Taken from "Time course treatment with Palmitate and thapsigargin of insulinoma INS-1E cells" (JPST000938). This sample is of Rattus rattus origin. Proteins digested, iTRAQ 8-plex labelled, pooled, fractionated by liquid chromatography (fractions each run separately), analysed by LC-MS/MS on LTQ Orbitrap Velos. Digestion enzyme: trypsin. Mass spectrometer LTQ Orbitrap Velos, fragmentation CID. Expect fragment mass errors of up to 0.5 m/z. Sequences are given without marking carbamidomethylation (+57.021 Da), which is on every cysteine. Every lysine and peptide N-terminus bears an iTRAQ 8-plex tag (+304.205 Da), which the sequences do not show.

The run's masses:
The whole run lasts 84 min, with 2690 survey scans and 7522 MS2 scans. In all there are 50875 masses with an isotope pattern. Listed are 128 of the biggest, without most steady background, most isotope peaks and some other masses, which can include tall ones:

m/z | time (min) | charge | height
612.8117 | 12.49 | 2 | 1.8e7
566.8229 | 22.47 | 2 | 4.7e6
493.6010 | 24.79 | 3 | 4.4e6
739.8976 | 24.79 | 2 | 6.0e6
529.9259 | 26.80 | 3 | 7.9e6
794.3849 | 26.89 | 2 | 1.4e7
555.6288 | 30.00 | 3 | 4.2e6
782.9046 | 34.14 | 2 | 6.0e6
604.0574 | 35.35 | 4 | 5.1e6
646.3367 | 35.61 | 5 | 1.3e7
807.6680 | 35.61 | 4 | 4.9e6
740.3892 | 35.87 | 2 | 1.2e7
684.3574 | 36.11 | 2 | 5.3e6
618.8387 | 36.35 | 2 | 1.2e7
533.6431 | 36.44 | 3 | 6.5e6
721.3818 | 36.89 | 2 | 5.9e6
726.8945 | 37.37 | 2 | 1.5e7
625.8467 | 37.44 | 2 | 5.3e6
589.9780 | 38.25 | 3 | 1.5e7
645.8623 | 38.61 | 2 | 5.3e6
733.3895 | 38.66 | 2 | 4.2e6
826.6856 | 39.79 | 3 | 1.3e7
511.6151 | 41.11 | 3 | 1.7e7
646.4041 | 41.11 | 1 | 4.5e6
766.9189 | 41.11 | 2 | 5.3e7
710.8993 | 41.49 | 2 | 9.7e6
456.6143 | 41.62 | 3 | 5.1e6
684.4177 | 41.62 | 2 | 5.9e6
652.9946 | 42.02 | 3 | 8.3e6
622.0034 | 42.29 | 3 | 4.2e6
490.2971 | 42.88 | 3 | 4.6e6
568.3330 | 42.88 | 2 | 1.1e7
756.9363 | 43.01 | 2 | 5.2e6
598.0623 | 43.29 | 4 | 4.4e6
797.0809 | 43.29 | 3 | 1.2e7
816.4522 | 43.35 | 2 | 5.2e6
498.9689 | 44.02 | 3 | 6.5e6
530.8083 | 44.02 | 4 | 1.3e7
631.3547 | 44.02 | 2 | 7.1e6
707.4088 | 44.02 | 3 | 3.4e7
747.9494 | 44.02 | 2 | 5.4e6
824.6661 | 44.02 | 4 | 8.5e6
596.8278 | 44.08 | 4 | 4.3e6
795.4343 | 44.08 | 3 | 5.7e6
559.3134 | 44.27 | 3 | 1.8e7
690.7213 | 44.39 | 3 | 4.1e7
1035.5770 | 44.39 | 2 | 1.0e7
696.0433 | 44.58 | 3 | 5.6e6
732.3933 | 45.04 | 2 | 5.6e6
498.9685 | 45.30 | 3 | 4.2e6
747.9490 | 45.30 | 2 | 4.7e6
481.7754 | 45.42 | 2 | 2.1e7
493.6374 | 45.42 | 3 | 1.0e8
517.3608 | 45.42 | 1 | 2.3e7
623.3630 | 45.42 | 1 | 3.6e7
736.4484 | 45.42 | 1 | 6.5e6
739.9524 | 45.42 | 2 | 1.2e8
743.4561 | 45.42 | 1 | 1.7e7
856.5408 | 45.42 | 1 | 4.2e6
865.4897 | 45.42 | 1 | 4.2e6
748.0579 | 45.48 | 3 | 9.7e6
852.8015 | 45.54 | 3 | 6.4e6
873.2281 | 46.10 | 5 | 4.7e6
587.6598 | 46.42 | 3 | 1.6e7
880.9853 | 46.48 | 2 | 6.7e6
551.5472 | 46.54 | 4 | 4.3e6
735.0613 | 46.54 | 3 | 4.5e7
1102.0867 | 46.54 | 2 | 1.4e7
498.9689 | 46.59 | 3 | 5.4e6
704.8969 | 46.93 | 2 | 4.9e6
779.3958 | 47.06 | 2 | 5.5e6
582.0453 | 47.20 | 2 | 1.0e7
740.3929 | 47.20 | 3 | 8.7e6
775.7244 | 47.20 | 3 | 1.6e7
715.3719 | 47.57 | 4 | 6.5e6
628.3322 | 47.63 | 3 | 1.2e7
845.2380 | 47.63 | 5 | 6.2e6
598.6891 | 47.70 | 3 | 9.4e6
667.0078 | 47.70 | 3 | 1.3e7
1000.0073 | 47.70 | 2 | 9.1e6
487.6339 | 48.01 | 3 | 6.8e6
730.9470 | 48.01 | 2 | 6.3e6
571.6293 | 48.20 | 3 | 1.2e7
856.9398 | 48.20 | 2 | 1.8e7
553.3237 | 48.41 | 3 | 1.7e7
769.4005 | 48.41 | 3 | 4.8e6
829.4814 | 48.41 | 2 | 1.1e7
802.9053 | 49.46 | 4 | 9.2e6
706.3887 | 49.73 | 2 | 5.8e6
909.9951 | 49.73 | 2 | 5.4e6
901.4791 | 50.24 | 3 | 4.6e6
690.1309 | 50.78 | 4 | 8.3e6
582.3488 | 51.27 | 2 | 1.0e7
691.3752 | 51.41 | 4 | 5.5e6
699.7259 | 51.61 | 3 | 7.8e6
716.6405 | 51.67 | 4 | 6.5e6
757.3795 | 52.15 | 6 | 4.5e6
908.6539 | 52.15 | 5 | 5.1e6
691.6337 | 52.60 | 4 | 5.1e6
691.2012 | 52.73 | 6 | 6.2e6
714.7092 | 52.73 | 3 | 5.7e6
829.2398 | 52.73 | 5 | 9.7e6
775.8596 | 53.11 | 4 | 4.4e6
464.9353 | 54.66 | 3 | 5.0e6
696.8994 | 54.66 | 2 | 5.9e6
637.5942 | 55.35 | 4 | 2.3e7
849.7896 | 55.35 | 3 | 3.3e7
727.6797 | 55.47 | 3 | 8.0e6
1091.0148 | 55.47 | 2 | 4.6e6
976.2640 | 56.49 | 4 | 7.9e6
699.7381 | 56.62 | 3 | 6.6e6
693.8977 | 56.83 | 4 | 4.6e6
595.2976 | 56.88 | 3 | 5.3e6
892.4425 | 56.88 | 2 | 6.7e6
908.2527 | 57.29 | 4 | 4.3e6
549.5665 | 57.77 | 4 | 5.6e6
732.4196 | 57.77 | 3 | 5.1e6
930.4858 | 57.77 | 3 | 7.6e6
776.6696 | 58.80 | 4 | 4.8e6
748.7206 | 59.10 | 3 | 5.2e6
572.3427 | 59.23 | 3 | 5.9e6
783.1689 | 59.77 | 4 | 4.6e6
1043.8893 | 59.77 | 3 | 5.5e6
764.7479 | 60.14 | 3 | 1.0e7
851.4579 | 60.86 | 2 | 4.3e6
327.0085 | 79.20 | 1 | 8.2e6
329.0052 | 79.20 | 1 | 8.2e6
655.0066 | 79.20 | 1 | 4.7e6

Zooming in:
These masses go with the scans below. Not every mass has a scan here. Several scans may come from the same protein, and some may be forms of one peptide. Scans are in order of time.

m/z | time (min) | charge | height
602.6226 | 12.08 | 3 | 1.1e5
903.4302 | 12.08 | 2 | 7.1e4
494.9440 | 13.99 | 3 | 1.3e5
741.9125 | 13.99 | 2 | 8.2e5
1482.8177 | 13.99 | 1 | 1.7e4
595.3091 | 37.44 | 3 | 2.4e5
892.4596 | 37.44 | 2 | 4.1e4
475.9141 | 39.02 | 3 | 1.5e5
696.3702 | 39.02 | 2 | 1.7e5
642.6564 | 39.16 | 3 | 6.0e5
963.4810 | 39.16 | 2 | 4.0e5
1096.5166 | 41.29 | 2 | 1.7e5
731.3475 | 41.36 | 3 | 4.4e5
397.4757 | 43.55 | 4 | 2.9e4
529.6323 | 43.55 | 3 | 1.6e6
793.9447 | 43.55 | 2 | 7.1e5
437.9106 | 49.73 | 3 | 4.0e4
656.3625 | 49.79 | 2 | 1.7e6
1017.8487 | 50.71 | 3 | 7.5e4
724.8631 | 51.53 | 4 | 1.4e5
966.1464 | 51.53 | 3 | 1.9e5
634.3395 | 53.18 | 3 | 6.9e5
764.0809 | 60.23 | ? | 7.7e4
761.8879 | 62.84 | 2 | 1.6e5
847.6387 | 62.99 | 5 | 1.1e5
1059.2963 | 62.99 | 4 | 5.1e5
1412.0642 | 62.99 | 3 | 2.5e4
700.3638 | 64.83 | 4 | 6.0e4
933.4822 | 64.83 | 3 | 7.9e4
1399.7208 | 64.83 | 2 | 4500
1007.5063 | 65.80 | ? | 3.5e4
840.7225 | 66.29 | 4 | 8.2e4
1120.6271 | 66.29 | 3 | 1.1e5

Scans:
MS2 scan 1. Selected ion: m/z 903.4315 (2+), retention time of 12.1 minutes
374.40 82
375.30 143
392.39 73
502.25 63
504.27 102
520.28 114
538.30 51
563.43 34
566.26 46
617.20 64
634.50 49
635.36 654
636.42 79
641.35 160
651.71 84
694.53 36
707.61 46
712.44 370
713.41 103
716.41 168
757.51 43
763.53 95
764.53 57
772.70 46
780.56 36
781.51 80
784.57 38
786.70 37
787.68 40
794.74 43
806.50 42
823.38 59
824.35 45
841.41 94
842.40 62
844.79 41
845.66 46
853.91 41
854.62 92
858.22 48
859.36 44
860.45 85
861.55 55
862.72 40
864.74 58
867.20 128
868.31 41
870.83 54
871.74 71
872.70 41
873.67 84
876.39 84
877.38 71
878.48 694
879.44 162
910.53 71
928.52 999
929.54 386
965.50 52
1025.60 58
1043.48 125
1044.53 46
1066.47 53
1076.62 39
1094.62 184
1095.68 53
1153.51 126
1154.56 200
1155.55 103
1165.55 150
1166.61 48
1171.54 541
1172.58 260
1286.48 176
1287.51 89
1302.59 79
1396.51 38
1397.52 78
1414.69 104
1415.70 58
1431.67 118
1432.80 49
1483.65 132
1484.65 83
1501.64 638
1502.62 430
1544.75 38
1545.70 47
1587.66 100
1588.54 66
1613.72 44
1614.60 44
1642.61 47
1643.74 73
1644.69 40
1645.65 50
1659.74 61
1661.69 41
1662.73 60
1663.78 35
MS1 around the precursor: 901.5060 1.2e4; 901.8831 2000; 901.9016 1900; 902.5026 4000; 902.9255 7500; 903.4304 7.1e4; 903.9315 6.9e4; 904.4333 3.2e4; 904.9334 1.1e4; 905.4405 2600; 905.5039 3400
Ions assigned: 375.30: y3; 504.27: y4; 641.35: y5; 712.44: y6; 841.41: y7; 928.52: y8; 1043.48: y9; 1171.54: y10; 1286.48: y11; 1414.69: y12; 392.39: b1; 520.28: b2; 635.36: b3; 763.53: b4; 878.48: b5; 965.50: b6; 1094.62: b7; 1165.55: b8; 1302.59: b9; 1431.67: b10; 716.41: b10^2; 1544.75: b11; 823.38: y7-H2O; 910.53: y8-H2O; 1025.60: y9-H2O; 1153.51: y10-H2O; 1154.56: y10-NH3; 502.25: b2-H2O; 860.45: b5-H2O; 1613.72: b12-H2O; 636.42: b3 M+1; 713.41: y6 M+1; 764.53: b4 M+1; 842.40: y7 M+1; 879.44: b5 M+1; 929.54: y8 M+1; 1044.53: y9 M+1; 1095.68: b7 M+1; 1155.55: y10-NH3 M+1; 1166.61: b8 M+1; 1172.58: y10 M+1; 1287.51: y11 M+1; 1415.70: y12 M+1; 1432.80: b10 M+1; 1614.60: b12-H2O M+1
Possible peptides:
1. SQDQDSEAHELSR (99%)
From: Zinc finger CCCH domain-containing protein 18 (Zc3h18, Q6TQE1, Rattus norvegicus)

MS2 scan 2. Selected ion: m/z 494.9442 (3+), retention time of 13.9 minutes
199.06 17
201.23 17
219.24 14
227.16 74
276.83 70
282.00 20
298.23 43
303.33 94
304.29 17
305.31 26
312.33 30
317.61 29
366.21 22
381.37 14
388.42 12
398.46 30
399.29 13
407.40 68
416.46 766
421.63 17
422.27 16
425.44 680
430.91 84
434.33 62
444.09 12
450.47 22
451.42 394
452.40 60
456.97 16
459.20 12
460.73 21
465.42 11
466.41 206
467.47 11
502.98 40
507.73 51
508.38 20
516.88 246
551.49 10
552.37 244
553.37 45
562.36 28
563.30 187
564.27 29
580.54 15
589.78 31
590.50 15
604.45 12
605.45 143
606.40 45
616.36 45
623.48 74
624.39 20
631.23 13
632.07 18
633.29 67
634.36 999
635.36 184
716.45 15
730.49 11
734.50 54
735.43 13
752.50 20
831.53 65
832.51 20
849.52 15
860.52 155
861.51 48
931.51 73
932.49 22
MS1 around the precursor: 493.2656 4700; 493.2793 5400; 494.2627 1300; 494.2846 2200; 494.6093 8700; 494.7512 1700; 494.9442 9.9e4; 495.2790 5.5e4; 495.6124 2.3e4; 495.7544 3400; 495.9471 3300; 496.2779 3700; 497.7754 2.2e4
Ions assigned: 451.42: y1; 552.37: y2; 276.83: y2^2; 623.48: y3; 312.33: y3^2; 752.50: y4; 425.44: y5^2; 460.73: y6^2; 563.30: b2; 634.36: b3; 366.21: b4^2; 860.52: b5; 430.91: b5^2; 931.51: b6; 466.41: b6^2; 605.45: y3-H2O; 734.50: y4-H2O; 831.53: y5-H2O; 416.46: y5-H2O^2; 616.36: b3-H2O; 452.40: y1 M+1; 553.37: y2 M+1; 564.27: b2 M+1; 624.39: y3 M+1; 635.36: b3 M+1; 735.43: y4-H2O M+1; 832.51: y5-H2O M+1; 861.51: b5 M+1; 932.49: b6 M+1
Possible peptides:
1. EEAPEATK (99%)
From: Microtubule-associated protein 1B (Map1b, P15205, Rattus norvegicus)

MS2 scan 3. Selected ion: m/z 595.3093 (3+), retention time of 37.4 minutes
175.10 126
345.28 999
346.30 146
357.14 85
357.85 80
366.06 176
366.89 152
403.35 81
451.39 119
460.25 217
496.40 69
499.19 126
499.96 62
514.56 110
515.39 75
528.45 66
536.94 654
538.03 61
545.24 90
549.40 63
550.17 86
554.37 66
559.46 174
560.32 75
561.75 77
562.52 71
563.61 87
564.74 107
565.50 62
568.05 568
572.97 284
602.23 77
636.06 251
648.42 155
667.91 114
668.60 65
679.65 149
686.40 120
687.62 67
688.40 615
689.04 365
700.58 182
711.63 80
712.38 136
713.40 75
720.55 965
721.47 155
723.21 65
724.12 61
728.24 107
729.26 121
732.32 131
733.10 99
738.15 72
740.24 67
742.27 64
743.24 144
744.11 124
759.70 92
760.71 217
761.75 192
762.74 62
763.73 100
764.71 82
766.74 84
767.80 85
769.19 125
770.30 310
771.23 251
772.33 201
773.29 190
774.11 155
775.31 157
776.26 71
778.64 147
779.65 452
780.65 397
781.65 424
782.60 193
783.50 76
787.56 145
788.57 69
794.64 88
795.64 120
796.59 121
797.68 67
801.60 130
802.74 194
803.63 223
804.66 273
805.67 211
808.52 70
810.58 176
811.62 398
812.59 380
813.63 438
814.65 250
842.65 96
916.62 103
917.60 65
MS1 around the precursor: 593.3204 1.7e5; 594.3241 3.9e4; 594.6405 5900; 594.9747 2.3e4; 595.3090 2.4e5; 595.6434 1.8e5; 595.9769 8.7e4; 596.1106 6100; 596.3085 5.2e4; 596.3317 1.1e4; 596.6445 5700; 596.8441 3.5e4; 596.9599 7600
Ions assigned: 175.10: y1; 345.28: y3; 460.25: y4; 686.40: y6; 787.56: y7; 916.62: y8; 536.94: y9^2; 712.38: b3; 499.19: b5^2; 720.55: b9^2; 770.30: b10^2; 713.40: b3 M+1; 788.57: y7 M+1; 917.60: y8 M+1
Possible peptides:
1. EM[Dioxidation]DRETLIDVAR (85%)
From: T-complex protein 1 subunit zeta (Cct6a, F7ELS2, Rattus norvegicus)

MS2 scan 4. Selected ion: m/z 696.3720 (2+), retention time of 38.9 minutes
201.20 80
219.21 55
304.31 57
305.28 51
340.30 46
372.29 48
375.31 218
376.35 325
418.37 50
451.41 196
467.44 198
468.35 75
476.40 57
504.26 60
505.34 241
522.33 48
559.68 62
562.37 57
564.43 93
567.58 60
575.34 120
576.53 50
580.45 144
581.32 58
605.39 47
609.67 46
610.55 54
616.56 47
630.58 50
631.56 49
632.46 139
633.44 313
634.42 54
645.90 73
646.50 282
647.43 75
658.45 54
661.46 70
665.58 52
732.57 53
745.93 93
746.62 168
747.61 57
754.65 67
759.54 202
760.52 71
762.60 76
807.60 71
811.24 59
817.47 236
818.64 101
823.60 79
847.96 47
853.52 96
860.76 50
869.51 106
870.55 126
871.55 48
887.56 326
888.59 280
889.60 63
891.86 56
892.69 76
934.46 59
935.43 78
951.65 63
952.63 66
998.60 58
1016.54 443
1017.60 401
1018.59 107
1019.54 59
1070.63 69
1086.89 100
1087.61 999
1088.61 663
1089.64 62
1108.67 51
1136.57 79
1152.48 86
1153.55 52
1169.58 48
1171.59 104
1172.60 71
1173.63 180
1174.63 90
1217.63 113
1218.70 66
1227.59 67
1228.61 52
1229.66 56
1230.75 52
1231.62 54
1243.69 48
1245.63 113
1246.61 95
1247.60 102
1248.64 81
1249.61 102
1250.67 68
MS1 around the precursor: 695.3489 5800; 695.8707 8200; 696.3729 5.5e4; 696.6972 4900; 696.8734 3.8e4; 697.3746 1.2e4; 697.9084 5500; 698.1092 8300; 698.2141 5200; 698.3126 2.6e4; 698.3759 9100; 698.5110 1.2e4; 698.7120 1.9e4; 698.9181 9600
Ions assigned: 304.31: y2; 375.31: y3; 504.26: y4; 575.34: y5; 646.50: y6; 759.54: y7; 887.56: y8; 1016.54: y9; 376.35: b1; 505.34: b2; 633.44: b3; 746.62: b4; 817.47: b5; 888.59: b6; 1217.63: b9; 869.51: y8-H2O; 998.60: y9-H2O; 1070.63: b8-H2O; 605.39: a3; 870.55: b6-H2O or y8-NH3; 576.53: y5 M+1; 634.42: b3 M+1; 647.43: y6 M+1; 747.61: b4 M+1; 760.52: y7 M+1; 818.64: b5 M+1; 889.60: b6 M+1; 1218.70: b9 M+1
Possible peptides:
1. AEQLAAEAER (99%)
From: Pre-mRNA-splicing factor SYF1 (Xab2, Q99PK0, Rattus norvegicus)

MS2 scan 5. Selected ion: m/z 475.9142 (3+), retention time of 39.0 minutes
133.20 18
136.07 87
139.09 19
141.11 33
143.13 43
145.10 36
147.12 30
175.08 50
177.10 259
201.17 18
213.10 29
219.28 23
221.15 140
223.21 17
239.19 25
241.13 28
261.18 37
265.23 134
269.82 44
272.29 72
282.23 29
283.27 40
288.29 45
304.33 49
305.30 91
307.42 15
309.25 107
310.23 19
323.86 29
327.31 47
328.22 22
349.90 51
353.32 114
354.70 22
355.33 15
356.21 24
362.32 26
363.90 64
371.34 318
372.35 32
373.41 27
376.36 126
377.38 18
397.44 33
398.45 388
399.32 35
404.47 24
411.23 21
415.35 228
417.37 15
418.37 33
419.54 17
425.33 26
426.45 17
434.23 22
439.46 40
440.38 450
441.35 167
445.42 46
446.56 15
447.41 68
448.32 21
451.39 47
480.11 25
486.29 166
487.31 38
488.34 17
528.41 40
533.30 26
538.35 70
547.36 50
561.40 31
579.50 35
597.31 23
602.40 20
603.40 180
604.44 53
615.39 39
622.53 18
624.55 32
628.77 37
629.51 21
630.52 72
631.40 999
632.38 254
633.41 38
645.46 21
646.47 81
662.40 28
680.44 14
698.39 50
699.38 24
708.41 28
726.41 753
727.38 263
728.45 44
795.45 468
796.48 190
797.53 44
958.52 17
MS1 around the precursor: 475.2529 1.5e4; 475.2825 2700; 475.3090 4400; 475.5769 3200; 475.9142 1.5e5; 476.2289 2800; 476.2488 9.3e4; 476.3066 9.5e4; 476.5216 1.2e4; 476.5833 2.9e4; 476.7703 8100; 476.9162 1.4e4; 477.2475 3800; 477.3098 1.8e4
Ions assigned: 175.08: y1; 272.29: y2; 371.34: y3; 486.29: y4; 615.39: y5; 698.39: y6; 795.45: y7; 398.45: y7^2; 958.52: y8; 631.40: b2; 353.32: y3-H2O; 440.38: a1; 603.40: a2; 136.07: imm Y; 372.35: y3 M+1; 487.31: y4 M+1; 632.38: b2 M+1; 699.38: y6 M+1; 796.48: y7 M+1
Possible peptides:
1. YYPT[Dehydrated]EDVPR (40%)
2. YYPTE[Dehydrated]DVPR (40%)
3. YYPTED[Dehydrated]VPR (10%)
The site of the modification is ambiguous.
From: Large ribosomal subunit protein eL6 (Rpl6, P21533, Rattus norvegicus)

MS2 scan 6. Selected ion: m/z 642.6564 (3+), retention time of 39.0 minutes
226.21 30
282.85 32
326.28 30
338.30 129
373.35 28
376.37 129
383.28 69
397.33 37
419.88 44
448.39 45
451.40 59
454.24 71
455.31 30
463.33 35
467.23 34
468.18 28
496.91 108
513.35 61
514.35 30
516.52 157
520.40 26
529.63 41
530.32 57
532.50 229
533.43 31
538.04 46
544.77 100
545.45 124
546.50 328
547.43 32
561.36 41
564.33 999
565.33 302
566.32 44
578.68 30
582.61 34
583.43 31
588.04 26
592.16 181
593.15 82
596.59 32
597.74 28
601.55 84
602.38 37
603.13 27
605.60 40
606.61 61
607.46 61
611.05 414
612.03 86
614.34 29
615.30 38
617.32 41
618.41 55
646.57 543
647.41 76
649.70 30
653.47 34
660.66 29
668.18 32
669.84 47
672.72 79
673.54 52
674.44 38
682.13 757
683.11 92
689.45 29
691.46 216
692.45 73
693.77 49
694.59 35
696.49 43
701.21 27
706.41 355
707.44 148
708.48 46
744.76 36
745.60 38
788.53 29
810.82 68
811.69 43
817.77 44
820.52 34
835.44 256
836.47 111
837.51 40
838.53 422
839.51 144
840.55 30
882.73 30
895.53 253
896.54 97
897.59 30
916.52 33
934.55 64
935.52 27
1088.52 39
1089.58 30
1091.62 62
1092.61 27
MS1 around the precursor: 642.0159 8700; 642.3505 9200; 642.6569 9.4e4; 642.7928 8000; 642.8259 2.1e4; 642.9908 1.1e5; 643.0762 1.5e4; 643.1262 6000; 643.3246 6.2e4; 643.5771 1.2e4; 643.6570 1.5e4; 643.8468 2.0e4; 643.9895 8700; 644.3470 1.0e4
Ions assigned: 338.30: y2; 467.23: y3; 564.33: y4; 706.41: y6; 835.44: y7; 934.55: y8; 516.52: y9^2; 1088.52: y10; 544.77: y10^2; 376.37: b1; 463.33: b2; 691.46: b4; 838.53: b5; 895.53: b6; 496.91: b7^2; 1091.62: b8; 546.50: b8^2; 611.05: b9^2; 646.57: b10^2; 682.13: b11^2; 617.32: y5-H2O; 820.52: b5-H2O; 565.33: y4 M+1; 692.45: b4 M+1; 707.44: y6 M+1; 836.47: y7 M+1; 839.51: b5 M+1; 896.54: b6 M+1; 935.52: y8 M+1; 1089.58: y10 M+1; 1092.61: b8 M+1
Possible peptides:
1. ASEVM[Oxidation]GPVEAAPEYR (99%)
From: U4/U6 small nuclear ribonucleoprotein Prp31 (Prpf31, A6KS26, Rattus norvegicus)

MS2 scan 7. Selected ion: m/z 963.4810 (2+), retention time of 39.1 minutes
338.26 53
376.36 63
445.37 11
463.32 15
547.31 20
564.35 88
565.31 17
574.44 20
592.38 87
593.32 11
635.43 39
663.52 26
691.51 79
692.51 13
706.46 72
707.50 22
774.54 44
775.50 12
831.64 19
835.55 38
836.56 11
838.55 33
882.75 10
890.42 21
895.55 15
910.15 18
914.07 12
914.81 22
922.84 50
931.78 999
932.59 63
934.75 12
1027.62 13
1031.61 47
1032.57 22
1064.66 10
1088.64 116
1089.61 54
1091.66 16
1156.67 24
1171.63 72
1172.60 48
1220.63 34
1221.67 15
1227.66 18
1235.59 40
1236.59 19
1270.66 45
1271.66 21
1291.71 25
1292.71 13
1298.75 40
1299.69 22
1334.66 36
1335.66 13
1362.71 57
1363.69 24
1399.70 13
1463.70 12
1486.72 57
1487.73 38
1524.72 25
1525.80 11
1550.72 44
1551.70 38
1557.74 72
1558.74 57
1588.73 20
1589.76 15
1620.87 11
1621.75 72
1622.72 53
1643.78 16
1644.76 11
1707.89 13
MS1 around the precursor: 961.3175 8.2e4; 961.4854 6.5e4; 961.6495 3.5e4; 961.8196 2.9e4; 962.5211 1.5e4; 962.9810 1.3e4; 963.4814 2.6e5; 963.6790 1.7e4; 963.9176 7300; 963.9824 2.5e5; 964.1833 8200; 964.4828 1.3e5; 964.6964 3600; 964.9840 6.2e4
Same neutral mass as scan 6, in a different charge state and at about the same time. The peaks in common include that scan's b4, b5, b8, y2, y4, y6, y7 and y10.
Ions assigned: 338.26: y2; 564.35: y4; 635.43: y5; 706.46: y6; 835.55: y7; 1031.61: y9; 1088.64: y10; 1235.59: y11; 1334.66: y12; 1550.72: y14; 376.36: b1; 592.38: b3; 691.51: b4; 838.55: b5; 1091.66: b8; 1220.63: b9; 1291.71: b10; 1362.71: b11; 1588.73: b13; 663.52: a4; 565.31: y4 M+1; 593.32: b3 M+1; 692.51: b4 M+1; 707.50: y6 M+1; 836.56: y7 M+1; 1032.57: y9 M+1; 1089.61: y10 M+1; 1221.67: b9 M+1; 1236.59: y11 M+1; 1292.71: b10 M+1; 1335.66: y12 M+1; 1363.69: b11 M+1; 1551.70: y14 M+1; 1589.76: b13 M+1
Possible peptides:
1. ASEVM[Oxidation]GPVEAAPEYR (99%)
From: U4/U6 small nuclear ribonucleoprotein Prp31 (Prpf31, A6KS26, Rattus norvegicus)

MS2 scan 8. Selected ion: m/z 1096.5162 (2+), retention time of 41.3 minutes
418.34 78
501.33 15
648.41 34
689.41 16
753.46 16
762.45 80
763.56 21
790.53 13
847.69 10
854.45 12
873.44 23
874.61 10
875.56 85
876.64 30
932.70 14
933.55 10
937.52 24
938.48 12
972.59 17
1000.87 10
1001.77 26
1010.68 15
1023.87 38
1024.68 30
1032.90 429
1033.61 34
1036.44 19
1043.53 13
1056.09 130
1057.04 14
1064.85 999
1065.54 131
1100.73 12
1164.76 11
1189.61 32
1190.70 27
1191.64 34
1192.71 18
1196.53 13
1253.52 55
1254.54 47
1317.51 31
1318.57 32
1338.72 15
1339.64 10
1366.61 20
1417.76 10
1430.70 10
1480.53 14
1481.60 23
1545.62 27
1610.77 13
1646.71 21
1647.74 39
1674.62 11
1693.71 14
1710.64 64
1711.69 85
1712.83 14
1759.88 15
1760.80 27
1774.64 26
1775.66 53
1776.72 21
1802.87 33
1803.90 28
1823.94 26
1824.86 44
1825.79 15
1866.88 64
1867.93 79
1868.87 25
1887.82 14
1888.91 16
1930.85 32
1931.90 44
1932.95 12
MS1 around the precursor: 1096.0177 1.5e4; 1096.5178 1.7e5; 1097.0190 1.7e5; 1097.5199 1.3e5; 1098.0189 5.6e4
Ions assigned: 1317.51: y12; 1774.64: y16; 418.34: b1; 648.41: b3; 762.45: b4; 875.56: b5; 1191.64: b8; 1338.72: b9; 1930.85: b15; 763.56: b4 M+1; 876.64: b5 M+1; 1192.71: b8 M+1; 1318.57: y12 M+1; 1339.64: b9 M+1; 1931.90: b15 M+1
Possible peptides:
1. ITENIGCVM[Oxidation]TGM[Oxidation]TADSR (90%)
From: Proteasome subunit alpha type-6 (Psma6, P60901, Rattus norvegicus)

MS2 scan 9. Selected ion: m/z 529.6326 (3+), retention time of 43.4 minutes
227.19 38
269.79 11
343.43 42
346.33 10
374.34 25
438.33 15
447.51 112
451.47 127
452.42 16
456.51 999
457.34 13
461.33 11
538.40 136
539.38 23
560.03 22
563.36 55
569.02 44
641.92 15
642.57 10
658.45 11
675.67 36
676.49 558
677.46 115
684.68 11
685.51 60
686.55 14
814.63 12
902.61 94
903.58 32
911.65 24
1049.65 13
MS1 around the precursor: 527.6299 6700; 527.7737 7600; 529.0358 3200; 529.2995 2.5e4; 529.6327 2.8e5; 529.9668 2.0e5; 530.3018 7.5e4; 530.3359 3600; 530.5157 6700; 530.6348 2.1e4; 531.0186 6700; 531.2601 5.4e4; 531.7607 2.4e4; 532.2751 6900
Ions assigned: 451.47: y1; 538.40: y2; 685.51: y3; 343.43: y3^2; 814.63: y4; 911.65: y5; 456.51: y5^2; 563.36: b2; 676.49: b3; 902.61: b5; 1049.65: b6; 447.51: y5-H2O^2; 560.03: b7-H2O^2; 452.42: y1 M+1; 539.38: y2 M+1; 677.46: b3 M+1; 686.55: y3 M+1; 903.58: b5 M+1
Possible peptides:
1. EEIPEFSK (99%)
From: NADPH--cytochrome P450 reductase (Por, P00388, Rattus norvegicus)

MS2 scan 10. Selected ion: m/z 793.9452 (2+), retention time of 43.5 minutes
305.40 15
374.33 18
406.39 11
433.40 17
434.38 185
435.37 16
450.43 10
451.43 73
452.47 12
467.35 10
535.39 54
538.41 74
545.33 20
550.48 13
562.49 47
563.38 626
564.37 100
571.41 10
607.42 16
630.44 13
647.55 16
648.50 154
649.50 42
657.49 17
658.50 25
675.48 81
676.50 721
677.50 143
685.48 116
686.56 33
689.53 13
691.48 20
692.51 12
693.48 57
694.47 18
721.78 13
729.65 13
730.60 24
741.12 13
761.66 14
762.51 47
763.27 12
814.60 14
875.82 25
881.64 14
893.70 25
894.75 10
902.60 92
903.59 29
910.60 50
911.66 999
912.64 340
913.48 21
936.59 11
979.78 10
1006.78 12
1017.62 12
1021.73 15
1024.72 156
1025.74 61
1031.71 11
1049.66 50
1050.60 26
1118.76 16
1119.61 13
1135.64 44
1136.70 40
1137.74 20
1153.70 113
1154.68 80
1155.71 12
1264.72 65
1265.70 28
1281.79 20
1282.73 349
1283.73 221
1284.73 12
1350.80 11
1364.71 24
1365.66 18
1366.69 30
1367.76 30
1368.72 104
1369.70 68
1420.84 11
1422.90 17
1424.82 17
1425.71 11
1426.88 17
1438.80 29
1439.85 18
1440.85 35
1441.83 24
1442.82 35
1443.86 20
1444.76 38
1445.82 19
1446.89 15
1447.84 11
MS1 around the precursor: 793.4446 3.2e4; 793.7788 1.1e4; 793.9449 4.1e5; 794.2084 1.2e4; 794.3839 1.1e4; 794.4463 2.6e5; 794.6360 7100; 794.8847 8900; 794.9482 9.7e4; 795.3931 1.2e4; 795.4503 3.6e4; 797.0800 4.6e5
The same neutral mass as scan 9, in a different charge state and at about the same time. The peaks in common include that scan's b2, b3, b5, b6, y1, y2, y3 and y5.
Ions assigned: 451.43: y1; 538.41: y2; 685.48: y3; 911.66: y5; 1024.72: y6; 1153.70: y7; 434.38: b1; 563.38: b2; 676.50: b3; 902.60: b5; 1049.66: b6; 893.70: y5-H2O; 1135.64: y7-H2O; 658.50: b3-H2O; 535.39: a2; 648.50: a3; 435.37: b1 M+1; 452.47: y1 M+1; 564.37: b2 M+1; 677.50: b3 M+1; 686.56: y3 M+1; 894.75: y5-H2O M+1; 903.59: b5 M+1; 912.64: y5 M+1; 1025.74: y6 M+1; 1050.60: b6 M+1; 1154.68: y7 M+1
Possible peptides:
1. EEIPEFSK (99%)
From: NADPH--cytochrome P450 reductase (Por, P00388, Rattus norvegicus)

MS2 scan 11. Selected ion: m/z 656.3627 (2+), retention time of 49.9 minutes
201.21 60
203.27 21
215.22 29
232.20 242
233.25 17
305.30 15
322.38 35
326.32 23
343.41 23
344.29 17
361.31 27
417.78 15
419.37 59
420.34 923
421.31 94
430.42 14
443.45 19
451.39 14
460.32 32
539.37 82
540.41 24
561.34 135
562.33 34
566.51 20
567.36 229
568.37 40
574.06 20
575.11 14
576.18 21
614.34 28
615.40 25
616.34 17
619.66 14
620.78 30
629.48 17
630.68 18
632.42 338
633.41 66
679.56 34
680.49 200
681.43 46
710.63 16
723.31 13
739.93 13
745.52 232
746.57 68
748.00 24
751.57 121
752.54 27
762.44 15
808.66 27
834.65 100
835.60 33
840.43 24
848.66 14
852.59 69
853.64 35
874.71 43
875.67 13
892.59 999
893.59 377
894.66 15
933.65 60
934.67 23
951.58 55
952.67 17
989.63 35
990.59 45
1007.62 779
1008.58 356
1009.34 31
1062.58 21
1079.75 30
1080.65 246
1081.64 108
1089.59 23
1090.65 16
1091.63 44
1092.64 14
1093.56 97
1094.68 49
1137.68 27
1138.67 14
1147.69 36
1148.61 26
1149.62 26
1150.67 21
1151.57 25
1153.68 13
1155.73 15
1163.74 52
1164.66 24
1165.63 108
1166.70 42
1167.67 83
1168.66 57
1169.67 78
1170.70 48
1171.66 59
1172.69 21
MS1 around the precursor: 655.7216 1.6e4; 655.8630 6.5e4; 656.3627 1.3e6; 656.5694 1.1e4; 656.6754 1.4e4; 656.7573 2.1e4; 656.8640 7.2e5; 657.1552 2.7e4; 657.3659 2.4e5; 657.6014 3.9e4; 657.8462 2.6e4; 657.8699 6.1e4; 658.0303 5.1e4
Ions assigned: 232.20: y2; 361.31: y3; 460.32: y4; 561.34: y5; 632.42: y6; 745.52: y7; 892.59: y8; 420.34: b1; 567.36: b2; 680.49: b3; 751.57: b4; 852.59: b5; 951.58: b6; 1080.65: b7; 1137.68: b8; 215.22: y2-NH3; 614.34: y6-H2O; 834.65: b5-H2O; 933.65: b6-H2O; 1062.58: b7-H2O; 539.37: a2; 421.31: b1 M+1; 562.33: y5 M+1; 568.37: b2 M+1; 633.41: y6 M+1; 681.43: b3 M+1; 746.57: y7 M+1; 752.54: b4 M+1; 835.60: b5-H2O M+1; 853.64: b5 M+1; 893.59: y8 M+1; 934.67: b6-H2O M+1; 952.67: b6 M+1; 1081.64: b7 M+1; 1138.67: b8 M+1
Possible peptides:
1. DFLATVEGR (99%)
From: G-patch domain and KOW motifs-containing protein (Gpkow, G3V8Z3, Rattus norvegicus)

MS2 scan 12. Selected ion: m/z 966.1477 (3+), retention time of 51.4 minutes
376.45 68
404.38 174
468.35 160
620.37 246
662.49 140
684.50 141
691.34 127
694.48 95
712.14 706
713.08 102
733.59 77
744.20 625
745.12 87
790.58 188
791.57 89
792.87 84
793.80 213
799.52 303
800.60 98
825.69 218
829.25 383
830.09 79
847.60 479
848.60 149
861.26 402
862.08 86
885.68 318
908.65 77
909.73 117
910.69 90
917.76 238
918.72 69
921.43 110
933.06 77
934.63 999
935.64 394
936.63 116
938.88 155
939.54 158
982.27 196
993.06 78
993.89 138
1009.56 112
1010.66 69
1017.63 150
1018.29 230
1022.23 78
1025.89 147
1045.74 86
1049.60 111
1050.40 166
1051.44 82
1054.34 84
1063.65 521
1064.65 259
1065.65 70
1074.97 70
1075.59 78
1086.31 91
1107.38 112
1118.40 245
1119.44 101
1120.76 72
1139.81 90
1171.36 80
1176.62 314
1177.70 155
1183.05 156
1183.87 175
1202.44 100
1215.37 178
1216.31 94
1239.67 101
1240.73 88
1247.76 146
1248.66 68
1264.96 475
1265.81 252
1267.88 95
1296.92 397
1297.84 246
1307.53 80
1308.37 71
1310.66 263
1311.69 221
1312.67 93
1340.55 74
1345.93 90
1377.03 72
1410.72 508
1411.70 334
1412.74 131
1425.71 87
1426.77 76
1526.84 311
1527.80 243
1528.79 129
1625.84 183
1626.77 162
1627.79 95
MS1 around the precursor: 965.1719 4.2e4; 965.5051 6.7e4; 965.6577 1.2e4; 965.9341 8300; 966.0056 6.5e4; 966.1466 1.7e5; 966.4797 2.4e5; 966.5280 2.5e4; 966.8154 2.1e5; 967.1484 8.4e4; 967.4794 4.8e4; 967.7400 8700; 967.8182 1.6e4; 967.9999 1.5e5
Ions assigned: 662.49: y6; 733.59: y7; 790.58: y8; 847.60: y9; 934.63: y10; 1063.65: y11; 1176.62: y12; 1247.76: y13; 1410.72: y14; 1049.60: y20^2; 1107.38: y21^2; 1215.37: y23^2; 468.35: b1; 684.50: b3; 799.52: b4; 744.20: b10^2; 825.69: b11^2; 861.26: b12^2; 917.76: b13^2; 982.27: b14^2; 1025.89: b15^2; 1054.34: b16^2; 1118.40: b18^2; 1267.88: b21^2; 908.65: b13-H2O^2; 791.57: y8 M+1; 800.60: b4 M+1; 848.60: y9 M+1; 935.64: y10 M+1; 1064.65: y11 M+1; 1177.70: y12 M+1; 1248.66: y13 M+1; 1411.70: y14 M+1
Possible peptides:
1. YSEDRIGM[Oxidation]VDYALESGGASVISTR (99%)
From: Similar to SUN2 (Predicted), isoform CRA_a (Sun2, A6HST7, Rattus norvegicus)

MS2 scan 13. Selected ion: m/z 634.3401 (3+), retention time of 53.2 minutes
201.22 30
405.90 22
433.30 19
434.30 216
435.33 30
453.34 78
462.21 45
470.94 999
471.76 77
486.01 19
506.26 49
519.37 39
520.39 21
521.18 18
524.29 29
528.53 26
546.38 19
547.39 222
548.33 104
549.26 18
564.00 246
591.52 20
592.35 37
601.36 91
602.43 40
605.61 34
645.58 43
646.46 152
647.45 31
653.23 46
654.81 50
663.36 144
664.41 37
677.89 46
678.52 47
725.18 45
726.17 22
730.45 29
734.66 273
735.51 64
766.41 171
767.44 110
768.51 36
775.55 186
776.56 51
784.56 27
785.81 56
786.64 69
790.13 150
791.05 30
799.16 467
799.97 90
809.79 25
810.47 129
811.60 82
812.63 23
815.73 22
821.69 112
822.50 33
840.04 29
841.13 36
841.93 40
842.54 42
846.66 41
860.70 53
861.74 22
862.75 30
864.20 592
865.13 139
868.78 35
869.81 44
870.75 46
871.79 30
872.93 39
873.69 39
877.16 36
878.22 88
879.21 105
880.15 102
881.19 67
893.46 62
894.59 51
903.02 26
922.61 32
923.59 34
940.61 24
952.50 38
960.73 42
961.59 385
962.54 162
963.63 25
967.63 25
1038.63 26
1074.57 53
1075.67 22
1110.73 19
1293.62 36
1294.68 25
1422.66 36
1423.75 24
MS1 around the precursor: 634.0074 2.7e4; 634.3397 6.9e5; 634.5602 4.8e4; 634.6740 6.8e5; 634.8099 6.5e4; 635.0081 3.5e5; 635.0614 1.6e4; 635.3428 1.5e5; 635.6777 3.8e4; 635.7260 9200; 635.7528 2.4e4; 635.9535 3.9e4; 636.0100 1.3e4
Ions assigned: 453.34: y3; 940.61: y7; 470.94: y7^2; 564.00: y9^2; 677.89: y11^2; 734.66: y12^2; 434.30: b1; 547.39: b2; 646.46: b3; 775.55: b4; 846.66: b5; 961.59: b6; 1074.57: b7; 864.20: b12^2; 592.35: y4-NH3; 663.36: y5-NH3; 810.47: y6-NH3; 548.33: b2 M+1; 647.45: b3 M+1; 664.41: y5-NH3 M+1; 776.56: b4 M+1; 811.60: y6-NH3 M+1; 962.54: b6 M+1; 1075.67: b7 M+1
Possible peptides:
1. ELVEADLFARYDR (99%)
From: E3 ubiquitin-protein ligase RNF14 (Rnf14, A6J3G1, Rattus norvegicus)

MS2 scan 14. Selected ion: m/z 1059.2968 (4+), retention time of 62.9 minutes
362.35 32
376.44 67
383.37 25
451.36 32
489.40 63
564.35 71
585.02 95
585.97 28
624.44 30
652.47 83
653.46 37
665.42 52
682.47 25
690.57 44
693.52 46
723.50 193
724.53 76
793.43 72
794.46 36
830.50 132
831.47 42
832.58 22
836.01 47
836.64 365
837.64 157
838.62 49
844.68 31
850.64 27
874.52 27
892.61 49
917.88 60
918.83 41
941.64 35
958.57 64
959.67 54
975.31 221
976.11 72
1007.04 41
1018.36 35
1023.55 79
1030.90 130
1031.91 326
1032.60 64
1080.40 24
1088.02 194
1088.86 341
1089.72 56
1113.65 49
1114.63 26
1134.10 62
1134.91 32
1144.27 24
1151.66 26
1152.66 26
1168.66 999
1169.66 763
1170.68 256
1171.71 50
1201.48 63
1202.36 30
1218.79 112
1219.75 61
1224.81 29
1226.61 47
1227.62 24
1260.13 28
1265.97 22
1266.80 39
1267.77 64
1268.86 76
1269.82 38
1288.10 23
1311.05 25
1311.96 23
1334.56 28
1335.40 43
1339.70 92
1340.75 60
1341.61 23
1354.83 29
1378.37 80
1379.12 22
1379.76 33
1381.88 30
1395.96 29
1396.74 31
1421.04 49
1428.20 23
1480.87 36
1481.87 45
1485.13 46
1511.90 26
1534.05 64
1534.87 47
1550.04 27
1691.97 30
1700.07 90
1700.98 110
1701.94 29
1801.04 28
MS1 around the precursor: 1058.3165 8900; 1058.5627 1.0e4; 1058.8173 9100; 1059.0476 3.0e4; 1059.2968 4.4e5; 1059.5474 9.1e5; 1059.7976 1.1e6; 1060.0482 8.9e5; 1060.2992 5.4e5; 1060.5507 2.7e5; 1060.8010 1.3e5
Ions assigned: 451.36: y3; 564.35: y4; 693.52: y5; 830.50: y6; 958.57: y7; 1168.66: y9; 585.02: y9^2; 1267.77: y10; 1030.90: y17^2; 1700.07: y29^2; 376.44: b1; 489.40: b2; 652.47: b3; 723.50: b4; 836.64: b5; 1218.79: b9; 1381.88: b10; 1480.87: b11; 975.31: b15^2; 1031.91: b16^2; 1088.02: b17^2; 1268.86: b20^2; 1151.66: y9-NH3; 624.44: a3; 653.46: b3 M+1; 724.53: b4 M+1; 831.47: y6 M+1; 837.64: b5 M+1; 1169.66: y9 M+1; 1219.75: b9 M+1
Possible peptides:
1. ALYAIPGLDYVSHEDILPYTSTDQVPIQHELFER (99%)
From: DNA polymerase delta interacting protein 2 (Poldip2, A0A8I6A984, Rattus norvegicus)

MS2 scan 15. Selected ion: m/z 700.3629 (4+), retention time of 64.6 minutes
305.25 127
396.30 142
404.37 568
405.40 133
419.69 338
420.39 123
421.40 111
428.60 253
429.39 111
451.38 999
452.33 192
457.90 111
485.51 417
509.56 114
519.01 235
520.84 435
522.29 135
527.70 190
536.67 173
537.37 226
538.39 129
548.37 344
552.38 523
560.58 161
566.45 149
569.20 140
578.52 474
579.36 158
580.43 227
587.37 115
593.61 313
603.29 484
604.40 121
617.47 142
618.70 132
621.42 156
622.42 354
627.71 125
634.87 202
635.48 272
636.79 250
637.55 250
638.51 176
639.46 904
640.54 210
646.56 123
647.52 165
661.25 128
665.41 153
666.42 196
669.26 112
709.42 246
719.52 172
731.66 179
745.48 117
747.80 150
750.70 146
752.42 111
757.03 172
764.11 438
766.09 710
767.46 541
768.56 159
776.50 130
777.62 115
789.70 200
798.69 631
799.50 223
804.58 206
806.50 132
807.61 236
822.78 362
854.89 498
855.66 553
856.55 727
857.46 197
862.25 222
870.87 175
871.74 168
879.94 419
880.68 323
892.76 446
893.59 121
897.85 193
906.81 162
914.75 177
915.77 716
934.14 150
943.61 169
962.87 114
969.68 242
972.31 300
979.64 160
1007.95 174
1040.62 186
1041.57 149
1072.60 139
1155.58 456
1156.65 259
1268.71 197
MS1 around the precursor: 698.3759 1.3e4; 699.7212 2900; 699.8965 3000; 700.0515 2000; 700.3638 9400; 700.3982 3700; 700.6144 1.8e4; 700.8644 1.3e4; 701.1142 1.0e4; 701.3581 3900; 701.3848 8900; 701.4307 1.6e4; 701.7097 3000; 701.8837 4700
Ions assigned: 451.38: y1; 552.38: y2; 639.46: y3; 767.46: y4; 1072.60: y7; 593.61: y8^2; 766.09: y11^2; 822.78: y12^2; 879.94: y13^2; 915.77: y14^2; 972.31: y15^2; 404.37: b1; 622.42: b2; 709.42: b3; 856.55: b4; 1040.62: b6; 1155.58: b7; 1268.71: b8; 764.11: b10^2; 807.61: b11^2; 892.76: b13^2; 621.42: y3-H2O; 405.40: b1 M+1; 452.33: y1 M+1; 640.54: y3 M+1; 768.56: y4 M+1; 857.46: b4 M+1; 1041.57: b6 M+1; 1156.65: b7 M+1
Possible peptides:
1. VW[Dioxidation]SM[Oxidation]LADLEESLGTFQSTK (85%)
From: Pre-mRNA-splicing factor SYF1 (Xab2, Q99PK0, Rattus norvegicus)

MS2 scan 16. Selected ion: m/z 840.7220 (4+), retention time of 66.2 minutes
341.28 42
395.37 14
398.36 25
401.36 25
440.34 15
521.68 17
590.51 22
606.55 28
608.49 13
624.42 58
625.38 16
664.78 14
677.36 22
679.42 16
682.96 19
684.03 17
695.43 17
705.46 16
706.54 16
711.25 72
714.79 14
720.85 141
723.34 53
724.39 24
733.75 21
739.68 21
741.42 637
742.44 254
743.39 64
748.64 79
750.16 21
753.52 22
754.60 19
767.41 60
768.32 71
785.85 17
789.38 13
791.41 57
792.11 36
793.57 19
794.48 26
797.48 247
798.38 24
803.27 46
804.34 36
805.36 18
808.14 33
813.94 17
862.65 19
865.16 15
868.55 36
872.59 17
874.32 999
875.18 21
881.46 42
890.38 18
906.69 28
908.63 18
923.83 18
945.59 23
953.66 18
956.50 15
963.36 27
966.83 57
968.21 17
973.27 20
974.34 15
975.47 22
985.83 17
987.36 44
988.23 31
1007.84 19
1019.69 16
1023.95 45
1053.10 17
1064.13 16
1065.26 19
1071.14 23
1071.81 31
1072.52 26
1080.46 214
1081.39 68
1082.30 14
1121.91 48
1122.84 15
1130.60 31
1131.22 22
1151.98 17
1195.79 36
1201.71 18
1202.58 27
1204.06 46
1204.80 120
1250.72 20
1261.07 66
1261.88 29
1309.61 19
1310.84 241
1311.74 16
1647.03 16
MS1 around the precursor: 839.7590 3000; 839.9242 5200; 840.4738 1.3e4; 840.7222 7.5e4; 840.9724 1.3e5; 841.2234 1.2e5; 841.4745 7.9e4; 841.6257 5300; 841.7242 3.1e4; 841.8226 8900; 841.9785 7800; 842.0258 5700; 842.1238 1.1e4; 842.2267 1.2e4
Ions assigned: 401.36: y4; 741.42: y8; 590.51: b5^2; 966.83: b12^2; 1080.46: b14^2; 1130.60: b15^2; 723.34: y8-H2O; 724.39: y8-H2O M+1; 742.44: y8 M+1
Possible peptides:
1. ITKLDQILLNGNNITM[Oxidation]LVPGGEGPEV (99%)
From: U6 snRNA-associated Sm-like protein LSm5 (Lsm5, D3ZBJ0, Rattus norvegicus)

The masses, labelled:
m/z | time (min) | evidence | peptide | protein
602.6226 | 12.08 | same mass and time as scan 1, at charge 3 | SQDQDSEAHELSR | Zc3h18
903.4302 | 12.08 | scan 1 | SQDQDSEAHELSR | Zc3h18
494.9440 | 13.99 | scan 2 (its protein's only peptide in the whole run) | EEAPEATK | Map1b (rests on one peptide)
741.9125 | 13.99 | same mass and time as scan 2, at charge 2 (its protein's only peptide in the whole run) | EEAPEATK | Map1b (rests on one peptide)
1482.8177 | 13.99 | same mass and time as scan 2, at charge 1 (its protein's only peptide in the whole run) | EEAPEATK | Map1b (rests on one peptide)
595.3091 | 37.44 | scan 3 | EM[Dioxidation]DRETLIDVAR | Cct6a
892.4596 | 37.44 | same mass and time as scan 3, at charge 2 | EM[Dioxidation]DRETLIDVAR | Cct6a
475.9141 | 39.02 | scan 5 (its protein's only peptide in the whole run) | YYPT[Dehydrated]EDVPR (site uncertain) | Rpl6 (rests on one peptide)
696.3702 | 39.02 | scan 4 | AEQLAAEAER | Xab2
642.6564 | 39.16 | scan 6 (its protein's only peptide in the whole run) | ASEVM[Oxidation]GPVEAAPEYR | Prpf31 (rests on one peptide)
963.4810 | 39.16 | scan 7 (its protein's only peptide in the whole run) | ASEVM[Oxidation]GPVEAAPEYR | Prpf31 (rests on one peptide)
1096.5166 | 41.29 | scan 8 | ITENIGCVM[Oxidation]TGM[Oxidation]TADSR | Psma6
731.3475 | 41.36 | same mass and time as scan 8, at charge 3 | ITENIGCVM[Oxidation]TGM[Oxidation]TADSR | Psma6
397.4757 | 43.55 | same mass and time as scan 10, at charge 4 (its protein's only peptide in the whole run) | EEIPEFSK | Por (rests on one peptide)
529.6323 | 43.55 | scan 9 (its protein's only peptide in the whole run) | EEIPEFSK | Por (rests on one peptide)
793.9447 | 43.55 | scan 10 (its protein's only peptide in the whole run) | EEIPEFSK | Por (rests on one peptide)
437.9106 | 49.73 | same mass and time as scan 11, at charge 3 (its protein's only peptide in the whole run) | DFLATVEGR | Gpkow (rests on one peptide)
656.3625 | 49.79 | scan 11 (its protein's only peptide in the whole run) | DFLATVEGR | Gpkow (rests on one peptide)
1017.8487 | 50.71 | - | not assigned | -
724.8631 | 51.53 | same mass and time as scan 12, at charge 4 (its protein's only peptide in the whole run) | YSEDRIGM[Oxidation]VDYALESGGASVISTR | Sun2 (rests on one peptide)
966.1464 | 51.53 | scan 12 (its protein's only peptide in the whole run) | YSEDRIGM[Oxidation]VDYALESGGASVISTR | Sun2 (rests on one peptide)
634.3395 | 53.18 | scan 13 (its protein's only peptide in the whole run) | ELVEADLFARYDR | Rnf14 (rests on one peptide)
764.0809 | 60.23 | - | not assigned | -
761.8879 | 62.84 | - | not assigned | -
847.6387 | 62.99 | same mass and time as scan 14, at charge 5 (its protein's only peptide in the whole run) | ALYAIPGLDYVSHEDILPYTSTDQVPIQHELFER | Poldip2 (rests on one peptide)
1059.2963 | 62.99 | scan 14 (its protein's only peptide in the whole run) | ALYAIPGLDYVSHEDILPYTSTDQVPIQHELFER | Poldip2 (rests on one peptide)
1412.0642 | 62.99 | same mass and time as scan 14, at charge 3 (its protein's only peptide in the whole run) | ALYAIPGLDYVSHEDILPYTSTDQVPIQHELFER | Poldip2 (rests on one peptide)
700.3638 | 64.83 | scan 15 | VW[Dioxidation]SM[Oxidation]LADLEESLGTFQSTK | Xab2
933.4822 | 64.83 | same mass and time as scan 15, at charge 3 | VW[Dioxidation]SM[Oxidation]LADLEESLGTFQSTK | Xab2
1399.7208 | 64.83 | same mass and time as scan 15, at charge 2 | VW[Dioxidation]SM[Oxidation]LADLEESLGTFQSTK | Xab2
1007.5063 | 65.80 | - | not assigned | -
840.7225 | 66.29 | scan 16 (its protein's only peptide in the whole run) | ITKLDQILLNGNNITM[Oxidation]LVPGGEGPEV | Lsm5 (rests on one peptide)
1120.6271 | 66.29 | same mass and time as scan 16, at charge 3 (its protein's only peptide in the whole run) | ITKLDQILLNGNNITM[Oxidation]LVPGGEGPEV | Lsm5 (rests on one peptide)

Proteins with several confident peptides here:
- Scans 4 and 15: 2 peptides of Pre-mRNA-splicing factor SYF1 (Xab2, Q99PK0, Rattus norvegicus). These scans cover residues 486-504 and 776-785 of its 855 residues.